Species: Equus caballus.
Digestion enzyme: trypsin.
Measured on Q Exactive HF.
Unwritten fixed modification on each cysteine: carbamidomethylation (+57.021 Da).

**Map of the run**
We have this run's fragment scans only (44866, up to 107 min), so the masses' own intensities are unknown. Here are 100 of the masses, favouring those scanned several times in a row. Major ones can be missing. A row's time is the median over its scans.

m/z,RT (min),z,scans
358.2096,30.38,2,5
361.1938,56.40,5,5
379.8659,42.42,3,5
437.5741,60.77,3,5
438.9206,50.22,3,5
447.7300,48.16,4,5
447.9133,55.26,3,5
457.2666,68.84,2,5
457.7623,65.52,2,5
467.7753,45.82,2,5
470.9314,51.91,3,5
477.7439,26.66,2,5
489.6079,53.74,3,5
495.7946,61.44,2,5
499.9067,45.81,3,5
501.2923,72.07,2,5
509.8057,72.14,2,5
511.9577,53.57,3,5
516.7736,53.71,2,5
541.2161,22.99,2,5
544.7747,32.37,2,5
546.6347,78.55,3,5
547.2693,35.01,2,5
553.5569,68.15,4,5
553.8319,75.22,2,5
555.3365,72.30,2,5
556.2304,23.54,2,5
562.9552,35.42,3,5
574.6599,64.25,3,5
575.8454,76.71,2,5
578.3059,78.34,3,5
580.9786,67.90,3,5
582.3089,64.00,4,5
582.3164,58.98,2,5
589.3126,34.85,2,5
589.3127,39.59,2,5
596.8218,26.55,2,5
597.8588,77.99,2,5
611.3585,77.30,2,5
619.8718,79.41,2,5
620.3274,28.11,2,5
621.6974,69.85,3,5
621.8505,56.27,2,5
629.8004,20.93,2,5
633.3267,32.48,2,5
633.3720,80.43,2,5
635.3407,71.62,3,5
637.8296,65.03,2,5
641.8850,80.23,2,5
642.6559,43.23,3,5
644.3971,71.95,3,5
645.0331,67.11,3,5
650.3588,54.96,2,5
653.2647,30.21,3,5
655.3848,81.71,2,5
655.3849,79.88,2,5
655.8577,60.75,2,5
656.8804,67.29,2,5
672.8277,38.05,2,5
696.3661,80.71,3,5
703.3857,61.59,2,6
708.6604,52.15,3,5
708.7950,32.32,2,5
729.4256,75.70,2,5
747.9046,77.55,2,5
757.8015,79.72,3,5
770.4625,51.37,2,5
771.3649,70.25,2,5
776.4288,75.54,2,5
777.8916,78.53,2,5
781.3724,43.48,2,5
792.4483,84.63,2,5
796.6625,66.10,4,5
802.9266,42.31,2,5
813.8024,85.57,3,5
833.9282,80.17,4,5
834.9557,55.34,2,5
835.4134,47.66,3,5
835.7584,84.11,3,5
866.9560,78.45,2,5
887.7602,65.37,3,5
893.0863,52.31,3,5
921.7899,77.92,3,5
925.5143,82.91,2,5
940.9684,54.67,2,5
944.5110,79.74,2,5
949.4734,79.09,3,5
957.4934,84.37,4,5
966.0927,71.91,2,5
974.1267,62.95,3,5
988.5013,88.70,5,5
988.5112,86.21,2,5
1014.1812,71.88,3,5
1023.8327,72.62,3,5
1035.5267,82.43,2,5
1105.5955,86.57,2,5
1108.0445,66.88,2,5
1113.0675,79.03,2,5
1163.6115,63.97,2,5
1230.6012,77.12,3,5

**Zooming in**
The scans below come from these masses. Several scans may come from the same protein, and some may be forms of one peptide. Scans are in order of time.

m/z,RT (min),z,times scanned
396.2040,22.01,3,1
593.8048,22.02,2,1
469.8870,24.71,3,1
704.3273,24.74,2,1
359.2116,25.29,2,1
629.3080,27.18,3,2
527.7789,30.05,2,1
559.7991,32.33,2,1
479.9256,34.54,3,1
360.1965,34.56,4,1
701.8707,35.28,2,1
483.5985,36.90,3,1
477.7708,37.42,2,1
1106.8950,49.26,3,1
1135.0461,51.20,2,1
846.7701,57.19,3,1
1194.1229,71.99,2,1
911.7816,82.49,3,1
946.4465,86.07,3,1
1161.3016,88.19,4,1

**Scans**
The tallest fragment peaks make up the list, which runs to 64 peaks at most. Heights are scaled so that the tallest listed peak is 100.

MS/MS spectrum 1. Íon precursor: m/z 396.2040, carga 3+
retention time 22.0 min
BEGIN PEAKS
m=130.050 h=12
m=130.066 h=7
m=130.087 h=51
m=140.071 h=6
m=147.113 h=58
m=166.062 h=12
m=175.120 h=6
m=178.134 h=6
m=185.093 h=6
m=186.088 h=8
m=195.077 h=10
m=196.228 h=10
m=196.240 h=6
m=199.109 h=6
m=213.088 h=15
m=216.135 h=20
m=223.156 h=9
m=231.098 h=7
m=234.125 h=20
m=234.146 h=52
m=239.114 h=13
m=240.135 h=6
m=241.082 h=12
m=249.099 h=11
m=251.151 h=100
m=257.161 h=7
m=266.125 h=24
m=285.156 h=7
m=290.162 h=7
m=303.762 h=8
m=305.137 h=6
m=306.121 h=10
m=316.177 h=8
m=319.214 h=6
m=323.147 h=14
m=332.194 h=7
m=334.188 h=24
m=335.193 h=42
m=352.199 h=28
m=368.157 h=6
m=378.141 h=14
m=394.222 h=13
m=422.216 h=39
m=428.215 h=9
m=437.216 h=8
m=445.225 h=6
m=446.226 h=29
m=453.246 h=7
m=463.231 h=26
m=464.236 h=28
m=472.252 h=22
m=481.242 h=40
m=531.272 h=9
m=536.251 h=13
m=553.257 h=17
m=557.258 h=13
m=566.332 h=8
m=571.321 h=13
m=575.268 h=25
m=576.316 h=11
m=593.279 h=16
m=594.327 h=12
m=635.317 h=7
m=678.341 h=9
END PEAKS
Fragment matches: 147.113 = y1 +K; 234.146 = y2 +S; 335.193 = y3 +T; 464.236 = y4 +E; 593.279 = y5 +E; 251.151 = b2 +LH; 352.199 = b3 +T; 481.242 = b4 +E; 594.327 = b5 +L; 130.087 = y1-NH3; 216.135 = y2-H2O; 446.226 = y4-H2O; 575.268 = y5-H2O; 334.188 = b3-H2O; 463.231 = b4-H2O; 576.316 = b5-H2O; 223.156 = a2; 453.246 = a4; 566.332 = a5; 213.088 = internal-TE-H2O; 231.098 = internal-TE; 239.114 = internal-HT; 368.157 = internal-HTE
Candidates: {"LHTELEETSK": "99%"}
Source protein: Lamin-B2 (LMNB2, F7ALF9)

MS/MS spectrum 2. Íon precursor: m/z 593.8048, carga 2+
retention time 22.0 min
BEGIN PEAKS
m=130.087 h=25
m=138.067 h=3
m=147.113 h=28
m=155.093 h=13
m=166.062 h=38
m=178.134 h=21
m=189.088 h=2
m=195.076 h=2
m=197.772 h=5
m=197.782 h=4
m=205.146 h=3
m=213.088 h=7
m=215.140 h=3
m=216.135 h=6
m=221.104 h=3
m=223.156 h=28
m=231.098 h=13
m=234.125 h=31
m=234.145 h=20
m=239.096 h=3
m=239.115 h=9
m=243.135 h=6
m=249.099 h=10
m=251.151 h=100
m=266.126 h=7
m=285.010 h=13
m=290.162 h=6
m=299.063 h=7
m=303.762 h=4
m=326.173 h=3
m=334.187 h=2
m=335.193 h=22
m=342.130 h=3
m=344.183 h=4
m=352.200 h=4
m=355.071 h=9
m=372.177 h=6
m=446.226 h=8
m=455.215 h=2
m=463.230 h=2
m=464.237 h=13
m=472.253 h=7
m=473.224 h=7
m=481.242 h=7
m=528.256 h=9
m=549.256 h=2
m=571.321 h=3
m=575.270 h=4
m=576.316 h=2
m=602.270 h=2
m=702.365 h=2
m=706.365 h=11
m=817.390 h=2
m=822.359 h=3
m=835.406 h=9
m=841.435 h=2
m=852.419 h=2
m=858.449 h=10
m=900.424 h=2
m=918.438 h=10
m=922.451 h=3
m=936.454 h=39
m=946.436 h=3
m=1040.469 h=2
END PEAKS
The same neutral mass as scan 1, in a different charge state and at about the same time. The peaks in common include that scan's b2, b3, b4, y1, y2, y3 and y4.
Fragment matches: 147.113 = y1 +K; 234.145 = y2 +S; 335.193 = y3 +T; 464.237 = y4 +E; 706.365 = y6 +LE; 835.406 = y7 +E; 936.454 = y8 +T; 251.151 = b2 +LH; 352.200 = b3 +T; 481.242 = b4 +E; 852.419 = b7 +LEE; 130.087 = y1-NH3; 216.135 = y2-H2O; 446.226 = y4-H2O; 575.270 = y5-H2O; 817.390 = y7-H2O; 918.438 = y8-H2O; 528.256 = y9-H2O(2+); 334.187 = b3-H2O; 463.230 = b4-H2O; 576.316 = b5-H2O; 223.156 = a2; 189.088 = internal-TS; 213.088 = internal-TE-H2O; 215.140 = internal-EL-CO; 221.104 = internal-HT-H2O; 231.098 = internal-TE; 239.115 = internal-HT; 243.135 = internal-EL; 326.173 = internal-TEL-H2O; 344.183 = internal-TEL; 372.177 = internal-ELE; 473.224 = internal-TELE
Candidates: {"LHTELEETSK": "99%"}
Source protein: Lamin-B2 (LMNB2, F7ALF9)

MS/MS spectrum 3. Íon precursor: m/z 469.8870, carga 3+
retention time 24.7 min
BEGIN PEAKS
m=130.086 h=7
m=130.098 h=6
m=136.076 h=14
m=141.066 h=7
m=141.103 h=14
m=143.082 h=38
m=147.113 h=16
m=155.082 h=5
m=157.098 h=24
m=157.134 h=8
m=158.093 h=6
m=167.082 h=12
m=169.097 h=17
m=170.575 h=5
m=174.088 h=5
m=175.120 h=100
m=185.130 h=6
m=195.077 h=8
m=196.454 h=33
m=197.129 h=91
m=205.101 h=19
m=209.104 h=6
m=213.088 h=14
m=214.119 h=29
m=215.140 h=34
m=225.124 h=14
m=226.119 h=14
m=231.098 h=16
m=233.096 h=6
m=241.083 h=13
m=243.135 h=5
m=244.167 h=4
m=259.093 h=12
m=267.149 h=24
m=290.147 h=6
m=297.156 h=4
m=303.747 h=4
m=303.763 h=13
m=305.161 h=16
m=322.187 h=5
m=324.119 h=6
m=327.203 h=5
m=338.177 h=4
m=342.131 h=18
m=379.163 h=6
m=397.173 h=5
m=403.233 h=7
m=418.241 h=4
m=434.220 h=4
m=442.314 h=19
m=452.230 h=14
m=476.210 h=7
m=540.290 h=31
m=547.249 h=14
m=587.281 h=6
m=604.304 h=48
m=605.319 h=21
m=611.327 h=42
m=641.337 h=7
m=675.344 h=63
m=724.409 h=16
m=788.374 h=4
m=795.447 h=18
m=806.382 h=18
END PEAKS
Fragment matches: 147.113 = y1 +K; 418.241 = y3 +RD; 604.304 = y5 +GE; 675.344 = y6 +A; 338.177 = y6(2+); 806.382 = y7 +M; 243.135 = b2 +EL; 130.086 = y1-NH3; 587.281 = y5-NH3; 788.374 = y7-H2O; 225.124 = b2-H2O; 215.140 = a2
Candidates: {"ELEETMAGERDK": "99%"}
Source protein: Lamin-B2 (LMNB2, F7ALF9)

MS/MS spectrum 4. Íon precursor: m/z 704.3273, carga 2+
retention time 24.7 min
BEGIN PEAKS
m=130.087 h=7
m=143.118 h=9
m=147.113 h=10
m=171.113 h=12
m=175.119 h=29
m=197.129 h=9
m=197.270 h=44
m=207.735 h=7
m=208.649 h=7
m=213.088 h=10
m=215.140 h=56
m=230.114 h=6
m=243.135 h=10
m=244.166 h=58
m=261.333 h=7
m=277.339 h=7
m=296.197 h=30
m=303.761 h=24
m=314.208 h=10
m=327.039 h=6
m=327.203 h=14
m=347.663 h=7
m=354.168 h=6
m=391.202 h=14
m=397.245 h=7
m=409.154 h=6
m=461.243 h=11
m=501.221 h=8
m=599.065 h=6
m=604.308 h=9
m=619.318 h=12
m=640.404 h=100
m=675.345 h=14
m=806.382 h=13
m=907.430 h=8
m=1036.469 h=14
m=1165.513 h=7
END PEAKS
Same neutral mass as scan 3, in a different charge state and at about the same time. Recurring here: that scan's b2, y1, y5, y6 and y7.
Fragment matches: 147.113 = y1 +K; 604.308 = y5; 675.345 = y6 +A; 806.382 = y7 +M; 907.430 = y8 +T; 1036.469 = y9 +E; 1165.513 = y10 +E; 243.135 = b2 +EL; 501.221 = b4 +EE; 130.087 = y1-NH3; 354.168 = b3-H2O; 215.140 = a2
Candidates: {"ELEETMAGERDK": "99%"}
Source protein: Lamin-B2 (LMNB2, F7ALF9)

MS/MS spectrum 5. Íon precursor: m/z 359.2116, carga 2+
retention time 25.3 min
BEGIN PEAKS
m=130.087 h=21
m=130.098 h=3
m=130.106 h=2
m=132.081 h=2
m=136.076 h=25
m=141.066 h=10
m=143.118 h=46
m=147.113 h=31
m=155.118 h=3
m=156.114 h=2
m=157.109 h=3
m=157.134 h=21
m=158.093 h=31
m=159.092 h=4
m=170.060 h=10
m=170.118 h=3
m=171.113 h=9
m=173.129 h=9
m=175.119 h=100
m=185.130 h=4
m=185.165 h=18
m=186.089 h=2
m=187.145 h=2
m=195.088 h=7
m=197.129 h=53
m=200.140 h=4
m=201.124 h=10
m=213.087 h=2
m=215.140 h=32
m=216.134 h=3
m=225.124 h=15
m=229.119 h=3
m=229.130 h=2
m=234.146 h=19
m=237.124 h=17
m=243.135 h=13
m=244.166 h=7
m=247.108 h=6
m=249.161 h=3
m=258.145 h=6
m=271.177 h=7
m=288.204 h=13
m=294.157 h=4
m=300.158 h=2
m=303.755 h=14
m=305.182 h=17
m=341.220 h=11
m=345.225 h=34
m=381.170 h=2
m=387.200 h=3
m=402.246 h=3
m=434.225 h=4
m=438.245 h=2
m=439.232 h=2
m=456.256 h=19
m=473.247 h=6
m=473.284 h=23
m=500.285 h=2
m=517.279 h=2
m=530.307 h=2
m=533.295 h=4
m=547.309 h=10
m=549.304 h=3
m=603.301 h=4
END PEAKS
Fragment matches: 147.113 = y1 +K; 234.146 = y2 +S; 305.182 = y3 +A; 434.225 = y4 +E; 547.309 = y5 +L; 171.113 = b2 +GI; 130.087 = y1-NH3; 216.134 = y2-H2O; 143.118 = a2
Candidates: {"GILEASK": "95%"}
Source protein: ATP-dependent (S)-NAD(P)H-hydrate dehydratase (NAXD, A0A9L0TIJ1)

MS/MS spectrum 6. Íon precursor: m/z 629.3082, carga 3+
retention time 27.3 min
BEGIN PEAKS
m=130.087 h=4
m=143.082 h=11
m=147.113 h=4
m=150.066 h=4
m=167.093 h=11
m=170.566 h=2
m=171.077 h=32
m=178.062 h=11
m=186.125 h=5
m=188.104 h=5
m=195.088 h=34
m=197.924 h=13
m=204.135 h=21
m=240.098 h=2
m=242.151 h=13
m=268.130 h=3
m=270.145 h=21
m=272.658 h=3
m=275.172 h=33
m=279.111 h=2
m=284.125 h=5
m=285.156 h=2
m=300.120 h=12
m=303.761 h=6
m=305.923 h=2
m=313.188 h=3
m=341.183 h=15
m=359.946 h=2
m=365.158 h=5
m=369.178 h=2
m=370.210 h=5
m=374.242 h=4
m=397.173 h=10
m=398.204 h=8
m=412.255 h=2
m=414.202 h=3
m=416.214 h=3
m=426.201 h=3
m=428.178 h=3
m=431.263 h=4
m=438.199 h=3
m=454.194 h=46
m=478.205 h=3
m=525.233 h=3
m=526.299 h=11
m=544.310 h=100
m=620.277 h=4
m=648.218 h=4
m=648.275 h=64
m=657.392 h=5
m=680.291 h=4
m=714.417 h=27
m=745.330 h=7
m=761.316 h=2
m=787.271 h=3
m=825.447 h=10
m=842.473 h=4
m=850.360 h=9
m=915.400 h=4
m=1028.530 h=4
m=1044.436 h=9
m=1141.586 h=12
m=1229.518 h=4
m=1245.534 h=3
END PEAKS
Fragment matches: 147.113 = y1 +K; 204.135 = y2 +G; 275.172 = y3 +A; 374.242 = y4 +V; 431.263 = y5 +G; 544.310 = y6 +P(+15.99); 272.658 = y6(2+); 657.392 = y7 +L; 714.417 = y8 +G; 842.473 = y9 +Q; 1028.530 = y11 +GE; 1141.586 = y12 +P(+15.99); 195.088 = b2 +GH; 365.158 = b4 +P(+15.99)G; 478.205 = b5 +P(+15.99); 648.275 = b7 +P(+15.99)G; 745.330 = b8 +P; 915.400 = b10 +P(+15.99)G; 1044.436 = b11 +E; 1229.518 = b13 +QG; 130.087 = y1-NH3; 186.125 = y2-H2O; 825.447 = y9-NH3; 167.093 = a2; 620.277 = a7; 143.082 = internal-P(+15.99)G-CO; 171.077 = internal-P(+15.99)G; 268.130 = internal-P(+15.99)GP; 270.145 = internal-P(+15.99)GV; 284.125 = internal-P(+15.99)GP(+15.99); 285.156 = internal-GVAG; 300.120 = internal-P(+15.99)GE; 341.183 = internal-GLP(+15.99)G; 397.173 = internal-P(+15.99)GP(+15.99)P(+15.99); 398.204 = internal-P(+15.99)GVAG; 428.178 = internal-P(+15.99)GEQ; 438.199 = internal-P(+15.99)GPP(+15.99)G; 454.194 = internal-P(+15.99)GP(+15.99)P(+15.99)G; 525.233 = internal-PP(+15.99)GEQ
Candidates: {"GHP(+15.99)GP(+15.99)P(+15.99)GPP(+15.99)GEQGLP(+15.99)GVAGK": "75%"}
Source protein: Collagen type V alpha 1 chain (COL5A1, A0A5F5PRZ7), if the peptide is right

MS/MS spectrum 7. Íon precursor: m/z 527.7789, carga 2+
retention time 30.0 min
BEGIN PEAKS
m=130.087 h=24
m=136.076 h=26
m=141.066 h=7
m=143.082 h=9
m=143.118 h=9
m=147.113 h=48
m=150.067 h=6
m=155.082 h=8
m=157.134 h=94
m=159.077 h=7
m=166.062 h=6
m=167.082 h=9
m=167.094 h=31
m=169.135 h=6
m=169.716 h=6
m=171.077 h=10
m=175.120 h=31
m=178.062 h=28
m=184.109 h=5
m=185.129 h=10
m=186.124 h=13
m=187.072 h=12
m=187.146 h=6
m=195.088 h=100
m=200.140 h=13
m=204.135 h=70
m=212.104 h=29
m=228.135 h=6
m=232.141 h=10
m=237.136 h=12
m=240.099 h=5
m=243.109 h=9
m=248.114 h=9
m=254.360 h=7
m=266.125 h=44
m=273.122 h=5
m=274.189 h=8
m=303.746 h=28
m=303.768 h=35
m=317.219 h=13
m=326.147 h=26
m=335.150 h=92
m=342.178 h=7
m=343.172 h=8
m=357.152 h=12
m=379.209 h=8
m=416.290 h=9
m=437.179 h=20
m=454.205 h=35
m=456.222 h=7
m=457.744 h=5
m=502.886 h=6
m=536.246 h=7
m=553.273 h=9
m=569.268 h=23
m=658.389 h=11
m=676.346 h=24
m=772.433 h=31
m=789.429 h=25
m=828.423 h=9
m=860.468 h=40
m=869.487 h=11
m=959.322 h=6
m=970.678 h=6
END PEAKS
Fragment matches: 175.120 = y1 +R; 335.150 = y2 +C; 676.346 = y5 +LID; 789.429 = y6 +L; 860.468 = y7 +A; 195.088 = b2 +GH; 266.125 = b3 +A; 379.209 = b4 +L; 248.114 = b3-H2O; 167.094 = a2
Candidates: {"GHALLIDCR": "99%"}
Source protein: Galactokinase 1 (GALK1, F7DHW2)

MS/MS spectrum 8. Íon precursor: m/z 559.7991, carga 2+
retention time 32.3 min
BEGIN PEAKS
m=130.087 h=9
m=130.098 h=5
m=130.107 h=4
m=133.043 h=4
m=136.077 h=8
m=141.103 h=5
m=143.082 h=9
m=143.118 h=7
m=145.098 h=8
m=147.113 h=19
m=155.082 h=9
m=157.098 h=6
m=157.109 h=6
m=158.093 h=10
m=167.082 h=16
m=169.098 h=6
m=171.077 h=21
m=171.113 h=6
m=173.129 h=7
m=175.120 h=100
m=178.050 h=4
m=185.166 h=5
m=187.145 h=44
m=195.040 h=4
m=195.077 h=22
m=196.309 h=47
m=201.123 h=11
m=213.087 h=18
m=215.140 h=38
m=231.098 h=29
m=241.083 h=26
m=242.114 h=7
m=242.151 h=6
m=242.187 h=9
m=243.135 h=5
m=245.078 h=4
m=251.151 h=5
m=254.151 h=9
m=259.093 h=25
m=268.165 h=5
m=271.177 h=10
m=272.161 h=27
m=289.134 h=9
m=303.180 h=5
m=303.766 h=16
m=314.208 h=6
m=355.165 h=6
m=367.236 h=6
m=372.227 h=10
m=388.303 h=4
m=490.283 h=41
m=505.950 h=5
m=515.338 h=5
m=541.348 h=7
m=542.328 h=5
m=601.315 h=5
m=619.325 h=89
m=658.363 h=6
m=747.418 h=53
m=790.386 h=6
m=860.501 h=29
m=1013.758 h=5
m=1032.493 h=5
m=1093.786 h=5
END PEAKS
Fragment matches: 175.120 = y1 +R; 490.283 = y4 +ALM; 619.325 = y5 +E; 747.418 = y6 +K; 860.501 = y7 +L; 259.093 = b2 +EE; 157.109 = y1-H2O; 158.093 = y1-NH3; 289.134 = y2-NH3; 601.315 = y5-H2O; 241.083 = b2-H2O; 231.098 = a2; 215.140 = internal-EL-CO; 242.187 = internal-LK; 243.135 = internal-EL
Candidates: {"EELKEALMR": "99%"}
Source protein: Lamin-B2 (LMNB2, F7ALF9)

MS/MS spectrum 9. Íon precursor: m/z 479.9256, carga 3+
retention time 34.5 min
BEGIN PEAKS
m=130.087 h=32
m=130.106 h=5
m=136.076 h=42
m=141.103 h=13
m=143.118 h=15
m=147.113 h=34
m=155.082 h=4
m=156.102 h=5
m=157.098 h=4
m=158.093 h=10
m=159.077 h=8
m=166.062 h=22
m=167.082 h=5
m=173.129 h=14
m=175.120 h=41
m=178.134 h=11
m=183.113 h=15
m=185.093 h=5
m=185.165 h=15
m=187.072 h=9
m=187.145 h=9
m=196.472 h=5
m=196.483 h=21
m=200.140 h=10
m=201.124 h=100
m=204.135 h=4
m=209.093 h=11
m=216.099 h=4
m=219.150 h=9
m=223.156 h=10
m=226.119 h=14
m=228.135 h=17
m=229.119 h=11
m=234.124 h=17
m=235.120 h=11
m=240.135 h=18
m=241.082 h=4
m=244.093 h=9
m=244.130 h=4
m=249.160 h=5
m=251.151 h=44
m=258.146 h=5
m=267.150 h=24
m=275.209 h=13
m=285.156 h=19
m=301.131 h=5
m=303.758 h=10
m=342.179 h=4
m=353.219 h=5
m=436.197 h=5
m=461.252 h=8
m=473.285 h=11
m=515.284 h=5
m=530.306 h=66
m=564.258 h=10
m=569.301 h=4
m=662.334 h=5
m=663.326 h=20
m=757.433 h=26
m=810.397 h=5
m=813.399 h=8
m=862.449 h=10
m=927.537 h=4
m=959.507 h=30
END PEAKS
Fragment matches: 147.113 = y1 +K; 275.209 = y2 +K; 267.150 = y4(2+) +EE; 662.334 = y5 +E; 862.449 = y7 +SL; 959.507 = y8 +P; 229.119 = b2 +DL; 240.135 = b4(2+) +LH; 130.087 = y1-NH3; 515.284 = y4-H2O; 258.146 = y4-H2O(2+); 461.252 = b4-H2O; 201.124 = a2
Candidates: {"DLLHPSLEEEKK": "99%"}
Source protein: 40S ribosomal protein S27 (RPS27L, F6PMX5)

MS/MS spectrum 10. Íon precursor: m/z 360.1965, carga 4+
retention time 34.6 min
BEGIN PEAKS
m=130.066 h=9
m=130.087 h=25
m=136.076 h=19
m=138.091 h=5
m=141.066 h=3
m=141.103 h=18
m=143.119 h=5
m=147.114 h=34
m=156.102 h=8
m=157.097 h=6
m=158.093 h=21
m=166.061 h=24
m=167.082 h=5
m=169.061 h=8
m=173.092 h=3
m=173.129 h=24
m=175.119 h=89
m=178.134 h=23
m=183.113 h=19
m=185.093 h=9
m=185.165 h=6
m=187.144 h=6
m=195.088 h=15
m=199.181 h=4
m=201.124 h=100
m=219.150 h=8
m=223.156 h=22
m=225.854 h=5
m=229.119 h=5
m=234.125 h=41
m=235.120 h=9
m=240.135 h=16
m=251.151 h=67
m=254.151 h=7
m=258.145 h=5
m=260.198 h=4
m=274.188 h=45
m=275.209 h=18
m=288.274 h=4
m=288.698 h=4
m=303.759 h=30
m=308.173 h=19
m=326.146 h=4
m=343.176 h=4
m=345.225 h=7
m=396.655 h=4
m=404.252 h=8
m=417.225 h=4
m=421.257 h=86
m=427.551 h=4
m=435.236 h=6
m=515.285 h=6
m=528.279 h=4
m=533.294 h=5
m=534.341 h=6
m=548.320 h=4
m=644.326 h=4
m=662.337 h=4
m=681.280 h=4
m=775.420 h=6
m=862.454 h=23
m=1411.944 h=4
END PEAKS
Same neutral mass as scan 9, at another charge and at about the same time. Shared peaks include that scan's b2, b4(2+), y1, y2, y5 and y7.
Fragment matches: 147.114 = y1 +K; 275.209 = y2 +K; 404.252 = y3 +E; 533.294 = y4 +E; 662.337 = y5 +E; 775.420 = y6 +L; 862.454 = y7 +S; 229.119 = b2 +DL; 240.135 = b4(2+) +LH; 130.087 = y1-NH3; 515.285 = y4-H2O; 258.145 = y4-H2O(2+); 644.326 = y5-H2O; 201.124 = a2; 435.236 = internal-LHPS
Candidates: {"DLLHPSLEEEKK": "99%"}
Source protein: 40S ribosomal protein S27 (RPS27L, F6PMX5)

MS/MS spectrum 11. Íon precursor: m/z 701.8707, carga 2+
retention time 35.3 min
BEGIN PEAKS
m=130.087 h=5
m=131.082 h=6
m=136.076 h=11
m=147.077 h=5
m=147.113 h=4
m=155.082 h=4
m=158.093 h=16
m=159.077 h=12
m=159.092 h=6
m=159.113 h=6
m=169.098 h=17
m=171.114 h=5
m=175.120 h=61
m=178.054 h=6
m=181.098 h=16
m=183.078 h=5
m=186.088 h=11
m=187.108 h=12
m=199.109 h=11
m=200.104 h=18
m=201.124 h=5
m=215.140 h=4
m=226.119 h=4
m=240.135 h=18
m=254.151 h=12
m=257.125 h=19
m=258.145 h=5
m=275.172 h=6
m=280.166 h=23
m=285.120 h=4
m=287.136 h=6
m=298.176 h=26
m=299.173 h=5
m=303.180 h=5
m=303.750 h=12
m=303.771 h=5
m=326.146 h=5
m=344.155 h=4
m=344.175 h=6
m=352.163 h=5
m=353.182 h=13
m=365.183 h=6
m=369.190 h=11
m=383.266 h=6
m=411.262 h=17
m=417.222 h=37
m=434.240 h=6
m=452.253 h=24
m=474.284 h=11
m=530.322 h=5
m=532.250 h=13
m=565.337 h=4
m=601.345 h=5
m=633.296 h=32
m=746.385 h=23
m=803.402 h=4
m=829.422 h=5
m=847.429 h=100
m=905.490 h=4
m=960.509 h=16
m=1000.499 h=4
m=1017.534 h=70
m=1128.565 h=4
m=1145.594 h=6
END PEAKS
Fragment matches: 175.120 = y1 +R; 303.180 = y2 +Q; 417.222 = y3 +N; 532.250 = y4 +D; 633.296 = y5 +T; 746.385 = y6 +L; 847.429 = y7 +T; 960.509 = y8 +I; 1017.534 = y9 +G; 1145.594 = y10 +Q; 187.108 = b2 +VS; 258.145 = b3 +A; 158.093 = y1-NH3; 365.183 = y6-NH3(2+); 829.422 = y7-H2O; 1000.499 = y9-NH3; 1128.565 = y10-NH3; 169.098 = b2-H2O; 240.135 = b3-H2O; 159.113 = a2; 131.082 = internal-SA-CO; 159.077 = internal-SA; 171.114 = internal-GI; 186.088 = internal-QG; 200.104 = internal-AQ; 215.140 = internal-IT; 257.125 = internal-AQG; 287.136 = internal-SAQ; 299.173 = internal-QGI; 344.155 = internal-SAQG
Candidates: {"VSAQGITLTDNQR": "99%"}
Source protein: Tensin 1 (TNS1, A0A3Q2H7S4)

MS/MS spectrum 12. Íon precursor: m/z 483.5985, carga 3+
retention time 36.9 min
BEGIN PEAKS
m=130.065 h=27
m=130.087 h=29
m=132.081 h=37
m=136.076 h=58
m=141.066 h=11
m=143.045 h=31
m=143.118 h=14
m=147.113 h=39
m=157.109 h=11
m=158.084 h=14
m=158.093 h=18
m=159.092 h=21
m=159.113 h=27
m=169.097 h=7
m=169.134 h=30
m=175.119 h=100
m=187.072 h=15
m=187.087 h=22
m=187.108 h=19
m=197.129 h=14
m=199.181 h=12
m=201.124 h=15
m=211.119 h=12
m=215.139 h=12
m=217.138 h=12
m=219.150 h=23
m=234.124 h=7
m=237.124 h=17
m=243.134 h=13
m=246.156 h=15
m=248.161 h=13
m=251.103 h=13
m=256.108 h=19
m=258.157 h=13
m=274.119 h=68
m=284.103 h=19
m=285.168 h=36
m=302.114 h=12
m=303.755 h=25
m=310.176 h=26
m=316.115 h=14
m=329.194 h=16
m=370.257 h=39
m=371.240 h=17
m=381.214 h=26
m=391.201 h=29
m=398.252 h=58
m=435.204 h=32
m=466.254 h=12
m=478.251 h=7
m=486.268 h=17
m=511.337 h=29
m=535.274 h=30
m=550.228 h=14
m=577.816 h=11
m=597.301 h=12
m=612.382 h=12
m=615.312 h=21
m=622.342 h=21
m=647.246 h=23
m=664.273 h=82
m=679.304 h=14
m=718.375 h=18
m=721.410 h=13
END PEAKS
Fragment matches: 147.113 = y1 +K; 310.176 = y2 +Y; 381.214 = y3 +A; 285.168 = b2 +RQ; 398.252 = b3 +I; 511.337 = b4 +L; 478.251 = b8(2+); 130.087 = y1-NH3; 370.257 = a3; 316.115 = internal-EGE; 136.076 = Imm-Y
Candidates: {"RQILEGEEIAYK": "99%"}
Source protein: Lamin-B2 (LMNB2, F7ALF9)

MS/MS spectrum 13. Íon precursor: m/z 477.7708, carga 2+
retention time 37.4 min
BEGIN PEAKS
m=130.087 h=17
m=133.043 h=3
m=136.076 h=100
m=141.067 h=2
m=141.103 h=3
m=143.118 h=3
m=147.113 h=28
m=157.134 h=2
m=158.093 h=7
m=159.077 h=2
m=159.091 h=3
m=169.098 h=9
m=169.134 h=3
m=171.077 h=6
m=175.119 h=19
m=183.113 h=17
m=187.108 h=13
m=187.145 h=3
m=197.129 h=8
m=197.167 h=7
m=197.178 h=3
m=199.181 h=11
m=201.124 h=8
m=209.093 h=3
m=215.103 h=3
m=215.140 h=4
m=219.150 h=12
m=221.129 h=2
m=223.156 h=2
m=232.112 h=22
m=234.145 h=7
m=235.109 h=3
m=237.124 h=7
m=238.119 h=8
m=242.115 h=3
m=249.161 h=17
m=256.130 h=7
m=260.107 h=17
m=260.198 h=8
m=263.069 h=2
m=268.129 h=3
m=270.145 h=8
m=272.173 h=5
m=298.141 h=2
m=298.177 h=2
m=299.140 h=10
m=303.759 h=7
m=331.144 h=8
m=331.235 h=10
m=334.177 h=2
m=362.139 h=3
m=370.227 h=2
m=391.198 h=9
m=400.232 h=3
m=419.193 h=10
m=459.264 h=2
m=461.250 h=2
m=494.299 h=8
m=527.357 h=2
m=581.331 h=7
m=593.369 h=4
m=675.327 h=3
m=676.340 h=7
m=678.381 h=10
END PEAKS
Fragment matches: 147.113 = y1 +K; 260.198 = y2 +I; 494.299 = y4 +AY; 581.331 = y5 +S; 678.381 = y6 +P; 130.087 = y1-NH3; 249.161 = a2; 238.119 = internal-PSA-H2O; 256.130 = internal-PSA; 419.193 = internal-YPSA; 136.076 = Imm-Y
Candidates: {"IYPSAYIK": "75%"}
Source protein: Mothers against decapentaplegic homolog (SMAD4, A0A3Q2LM19), if the peptide is right

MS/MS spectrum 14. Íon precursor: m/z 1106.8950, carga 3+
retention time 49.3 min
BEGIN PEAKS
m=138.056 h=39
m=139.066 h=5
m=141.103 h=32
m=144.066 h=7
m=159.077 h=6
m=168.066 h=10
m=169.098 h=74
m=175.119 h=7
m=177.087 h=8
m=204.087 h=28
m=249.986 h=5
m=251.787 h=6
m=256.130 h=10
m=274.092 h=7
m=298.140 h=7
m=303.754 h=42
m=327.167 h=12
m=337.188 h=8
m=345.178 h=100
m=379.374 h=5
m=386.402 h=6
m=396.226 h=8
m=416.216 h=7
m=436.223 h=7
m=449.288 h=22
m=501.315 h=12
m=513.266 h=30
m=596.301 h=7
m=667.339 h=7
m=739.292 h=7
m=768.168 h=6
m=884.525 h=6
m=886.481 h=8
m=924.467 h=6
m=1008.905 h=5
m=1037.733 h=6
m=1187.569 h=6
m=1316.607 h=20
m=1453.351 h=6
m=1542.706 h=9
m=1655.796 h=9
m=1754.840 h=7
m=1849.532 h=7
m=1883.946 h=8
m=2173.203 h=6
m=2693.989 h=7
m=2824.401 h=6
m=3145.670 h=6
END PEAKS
Fragment matches: 177.087 = y2 +SA; 345.178 = y4 +PA; 416.216 = y5 +A; 513.266 = y6 +P; 449.288 = b4; 886.481 = b8; 1187.569 = b11 +GED; 1316.607 = b12 +E; 1542.706 = b14 +PE; 1655.796 = b15 +L; 1754.840 = b16 +V; 159.077 = y2-H2O; 327.167 = y4-H2O; 256.130 = internal-PAS; 298.140 = internal-AEP; 337.188 = internal-PAPA; 396.226 = internal-PVGAA
Candidates: {"VLVHPPQDGEDEPELVQKEPVGAAAAEPAPASA": "90%"}
Source protein: ATP-dependent Clp protease proteolytic subunit (CLPP, F6UF15)

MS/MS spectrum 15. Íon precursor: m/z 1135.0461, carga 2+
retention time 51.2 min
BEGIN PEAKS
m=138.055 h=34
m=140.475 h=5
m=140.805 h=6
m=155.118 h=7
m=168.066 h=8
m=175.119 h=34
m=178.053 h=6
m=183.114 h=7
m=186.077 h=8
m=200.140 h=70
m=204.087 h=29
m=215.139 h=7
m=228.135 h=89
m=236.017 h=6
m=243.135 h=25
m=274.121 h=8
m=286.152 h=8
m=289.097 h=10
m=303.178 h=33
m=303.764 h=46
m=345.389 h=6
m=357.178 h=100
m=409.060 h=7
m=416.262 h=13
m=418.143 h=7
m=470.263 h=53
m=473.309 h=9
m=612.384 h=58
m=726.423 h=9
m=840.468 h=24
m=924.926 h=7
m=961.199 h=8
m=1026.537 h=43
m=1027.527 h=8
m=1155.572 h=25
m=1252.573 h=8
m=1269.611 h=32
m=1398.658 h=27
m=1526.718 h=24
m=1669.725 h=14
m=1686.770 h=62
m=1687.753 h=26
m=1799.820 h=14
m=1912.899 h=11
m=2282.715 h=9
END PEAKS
Fragment matches: 175.119 = y1 +R; 303.178 = y2 +Q; 416.262 = y3 +L; 612.384 = y5 +PV; 726.423 = y6 +N; 840.468 = y7 +N; 1026.537 = y9 +GE; 1155.572 = y10 +E; 1269.611 = y11 +N; 1398.658 = y12 +E; 1526.718 = y13 +Q; 1686.770 = y14 +C; 1799.820 = y15 +I; 1912.899 = y16 +L; 228.135 = b2 +NI; 357.178 = b3 +E; 470.263 = b4 +L; 286.152 = y2-NH3; 1252.573 = y11-NH3; 1669.725 = y14-NH3; 200.140 = a2; 215.139 = internal-IE-CO; 243.135 = internal-IE; 274.121 = internal-IC; 289.097 = internal-CQ; 418.143 = internal-CQE
Candidates: {"NIELICQENEGENNPVLQR": "90%"}
Source protein: Microtubule-associated protein RP/EB family member 1 (MAPRE1, A0A3Q2KTH0)

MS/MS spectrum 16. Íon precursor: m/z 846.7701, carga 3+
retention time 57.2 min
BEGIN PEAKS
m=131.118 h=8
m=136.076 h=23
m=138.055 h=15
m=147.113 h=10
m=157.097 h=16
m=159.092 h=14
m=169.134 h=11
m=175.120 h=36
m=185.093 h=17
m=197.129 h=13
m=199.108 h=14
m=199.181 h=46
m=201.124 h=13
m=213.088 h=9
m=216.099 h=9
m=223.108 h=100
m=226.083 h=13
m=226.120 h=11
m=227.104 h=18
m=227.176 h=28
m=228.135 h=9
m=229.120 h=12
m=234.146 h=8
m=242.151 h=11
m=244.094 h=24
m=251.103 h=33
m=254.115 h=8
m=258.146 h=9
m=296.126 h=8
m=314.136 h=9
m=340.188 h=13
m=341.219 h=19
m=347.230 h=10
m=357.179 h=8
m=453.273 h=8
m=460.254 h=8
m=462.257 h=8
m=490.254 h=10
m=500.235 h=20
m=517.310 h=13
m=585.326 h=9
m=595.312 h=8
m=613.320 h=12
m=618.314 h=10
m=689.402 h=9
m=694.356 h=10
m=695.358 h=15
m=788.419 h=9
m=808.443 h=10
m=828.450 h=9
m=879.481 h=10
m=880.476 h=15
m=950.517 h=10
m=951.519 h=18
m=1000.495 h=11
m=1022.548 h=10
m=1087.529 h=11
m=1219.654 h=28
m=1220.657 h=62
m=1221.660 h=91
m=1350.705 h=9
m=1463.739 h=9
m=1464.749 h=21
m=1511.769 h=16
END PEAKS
Fragment matches: 147.113 = y1 +K; 490.254 = y4 +DVE; 618.314 = y5 +Q; 788.419 = y7 +AV; 1000.495 = y9 +PD; 1087.529 = y10 +S; 1511.769 = y14; 251.103 = b2 +SY; 258.146 = y2-H2O; 223.108 = a2; 296.126 = internal-SPE-H2O; 314.136 = internal-SPE; 340.188 = internal-PEL; 453.273 = internal-PELI; 689.402 = internal-PELIVH; 136.076 = Imm-Y
Candidates: {"SYSPELIVHPVLDSPDAVQDVEK as its M+1 isotope": "90%"}
Source protein: ATP-dependent (S)-NAD(P)H-hydrate dehydratase (NAXD, A0A9L0TIJ1)

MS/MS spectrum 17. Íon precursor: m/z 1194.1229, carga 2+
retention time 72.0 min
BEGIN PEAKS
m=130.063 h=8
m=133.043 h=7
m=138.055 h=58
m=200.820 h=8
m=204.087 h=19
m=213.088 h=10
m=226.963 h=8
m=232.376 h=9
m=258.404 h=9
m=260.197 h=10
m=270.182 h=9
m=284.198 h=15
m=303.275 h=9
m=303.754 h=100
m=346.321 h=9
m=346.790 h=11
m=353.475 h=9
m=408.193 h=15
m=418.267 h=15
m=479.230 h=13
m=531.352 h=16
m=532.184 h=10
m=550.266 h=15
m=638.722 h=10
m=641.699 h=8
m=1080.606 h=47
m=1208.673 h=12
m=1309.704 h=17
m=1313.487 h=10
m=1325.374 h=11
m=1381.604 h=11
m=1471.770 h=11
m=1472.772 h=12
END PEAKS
Fragment matches: 260.197 = y2 +LK; 418.267 = y4 +SA; 531.352 = y5 +I; 1080.606 = y10; 1208.673 = y12 +GA; 1472.772 = y14 +YT; 284.198 = b3 +IGI; 270.182 = internal-GIV; 408.193 = internal-PYF; 479.230 = internal-APYF; 550.266 = internal-PYFAA; 133.043 = Imm-C(cam)
Candidates: {"IGIVGGCQEYTGAPYFAAISALK as its M+1 isotope": "90%"}
Source protein: ATP-dependent (S)-NAD(P)H-hydrate dehydratase (NAXD, A0A9L0TIJ1)

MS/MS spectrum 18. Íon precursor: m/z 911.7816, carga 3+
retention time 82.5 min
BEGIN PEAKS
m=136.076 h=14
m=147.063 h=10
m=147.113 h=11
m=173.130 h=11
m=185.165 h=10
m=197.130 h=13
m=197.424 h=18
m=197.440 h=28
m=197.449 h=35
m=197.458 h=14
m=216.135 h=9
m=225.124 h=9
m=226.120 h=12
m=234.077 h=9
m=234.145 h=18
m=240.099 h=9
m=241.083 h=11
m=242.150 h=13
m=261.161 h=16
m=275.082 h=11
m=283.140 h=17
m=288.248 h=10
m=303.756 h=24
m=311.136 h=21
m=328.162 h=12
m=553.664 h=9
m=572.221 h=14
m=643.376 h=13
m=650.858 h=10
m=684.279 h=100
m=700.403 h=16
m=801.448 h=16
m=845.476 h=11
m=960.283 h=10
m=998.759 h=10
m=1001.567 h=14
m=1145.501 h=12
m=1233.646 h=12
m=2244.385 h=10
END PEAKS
Fragment matches: 147.113 = y1 +K; 234.145 = y2 +S; 643.376 = y6; 700.403 = y7 +G; 801.448 = y8 +T; 1001.567 = y10 +SL; 240.099 = b3 +(-17.03)-QGA; 311.136 = b4 +A; 684.279 = b7 +CNV; 216.135 = y2-H2O; 283.140 = a4
Candidates: {"(-17.03)-QGAACNVLFINSVDMESLTGPQAISK": "90%"}
Source protein: Tensin 1 (TNS1, A0A3Q2H7S4)

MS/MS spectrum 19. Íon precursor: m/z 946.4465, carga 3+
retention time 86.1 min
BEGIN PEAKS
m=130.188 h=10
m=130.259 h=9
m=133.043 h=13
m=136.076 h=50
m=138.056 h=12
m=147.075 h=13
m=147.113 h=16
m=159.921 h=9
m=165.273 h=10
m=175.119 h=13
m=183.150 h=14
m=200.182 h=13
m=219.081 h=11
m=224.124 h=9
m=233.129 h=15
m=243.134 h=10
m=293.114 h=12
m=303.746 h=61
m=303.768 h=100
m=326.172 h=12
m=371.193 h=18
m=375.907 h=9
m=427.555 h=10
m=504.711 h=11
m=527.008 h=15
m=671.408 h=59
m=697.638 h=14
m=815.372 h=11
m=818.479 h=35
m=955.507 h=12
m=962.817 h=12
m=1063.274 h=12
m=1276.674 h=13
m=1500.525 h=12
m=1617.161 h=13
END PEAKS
Fragment matches: 147.113 = y1 +K; 671.408 = y7; 818.479 = y8 +F; 243.134 = b2 +IE; 371.193 = b3 +Q; 133.043 = Imm-C(cam); 136.076 = Imm-Y
Candidates: {"IEQLCSGAAYCQFMDMLFPGSVALK as its M+1 isotope": "55%"}
Source protein: Microtubule-associated protein RP/EB family member 1 (MAPRE1, A0A3Q2KTH0), if the peptide is right

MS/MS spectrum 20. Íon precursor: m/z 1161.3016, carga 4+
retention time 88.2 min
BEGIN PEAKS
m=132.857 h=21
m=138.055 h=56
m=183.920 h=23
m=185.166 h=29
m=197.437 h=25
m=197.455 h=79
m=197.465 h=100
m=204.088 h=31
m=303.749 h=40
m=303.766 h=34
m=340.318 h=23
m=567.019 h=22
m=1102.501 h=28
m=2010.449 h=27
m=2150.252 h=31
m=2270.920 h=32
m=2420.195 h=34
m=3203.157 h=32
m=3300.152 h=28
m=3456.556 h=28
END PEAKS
Fragment matches: no assignments
Candidates: no peptide assigned

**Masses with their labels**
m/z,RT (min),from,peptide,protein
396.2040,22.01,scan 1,LHTELEETSK,LMNB2
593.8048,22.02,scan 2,LHTELEETSK,LMNB2
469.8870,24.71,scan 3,ELEETMAGERDK,LMNB2
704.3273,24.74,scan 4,ELEETMAGERDK,LMNB2
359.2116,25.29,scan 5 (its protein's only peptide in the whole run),GILEASK,NAXD (rests on one peptide)
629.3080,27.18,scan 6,GHP(+15.99)GP(+15.99)P(+15.99)GPP(+15.99)GEQGLP(+15.99)GVAGK (uncertain),"COL5A1, if the peptide is right"
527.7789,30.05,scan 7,GHALLIDCR,GALK1
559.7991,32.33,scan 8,EELKEALMR,LMNB2
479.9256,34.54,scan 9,DLLHPSLEEEKK,RPS27L
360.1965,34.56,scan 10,DLLHPSLEEEKK,RPS27L
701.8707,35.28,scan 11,VSAQGITLTDNQR,TNS1
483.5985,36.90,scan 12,RQILEGEEIAYK,LMNB2
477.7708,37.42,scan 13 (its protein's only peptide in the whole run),IYPSAYIK (uncertain),"SMAD4, if the peptide is right (rests on one peptide)"
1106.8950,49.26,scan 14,VLVHPPQDGEDEPELVQKEPVGAAAAEPAPASA,CLPP
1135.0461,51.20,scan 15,NIELICQENEGENNPVLQR,MAPRE1
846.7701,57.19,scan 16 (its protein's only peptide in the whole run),SYSPELIVHPVLDSPDAVQDVEK as its M+1 isotope,NAXD (rests on one peptide)
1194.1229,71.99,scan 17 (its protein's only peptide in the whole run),IGIVGGCQEYTGAPYFAAISALK as its M+1 isotope,NAXD (rests on one peptide)
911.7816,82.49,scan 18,(-17.03)-QGAACNVLFINSVDMESLTGPQAISK,TNS1
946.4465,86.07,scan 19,IEQLCSGAAYCQFMDMLFPGSVALK as its M+1 isotope (uncertain),"MAPRE1, if the peptide is right"
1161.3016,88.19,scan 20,unassigned,-

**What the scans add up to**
- Scans 1, 2, 3, 4, 8 and 12: 4 peptides of Lamin-B2 (LMNB2, F7ALF9). These scans cover residues 123-132, 304-312, 336-347 and 505-516 of its 690 residues.
- Scans 5, 16 and 17: 3 peptides of ATP-dependent (S)-NAD(P)H-hydrate dehydratase (NAXD, A0A9L0TIJ1). These scans cover residues 100-122, 142-164 and 190-196 of its 371 residues.
- Scans 11 and 18: 2 peptides of Tensin 1 (TNS1, A0A3Q2H7S4). These scans cover residues 1822-1847 and 1868-1880 of its 1962 residues.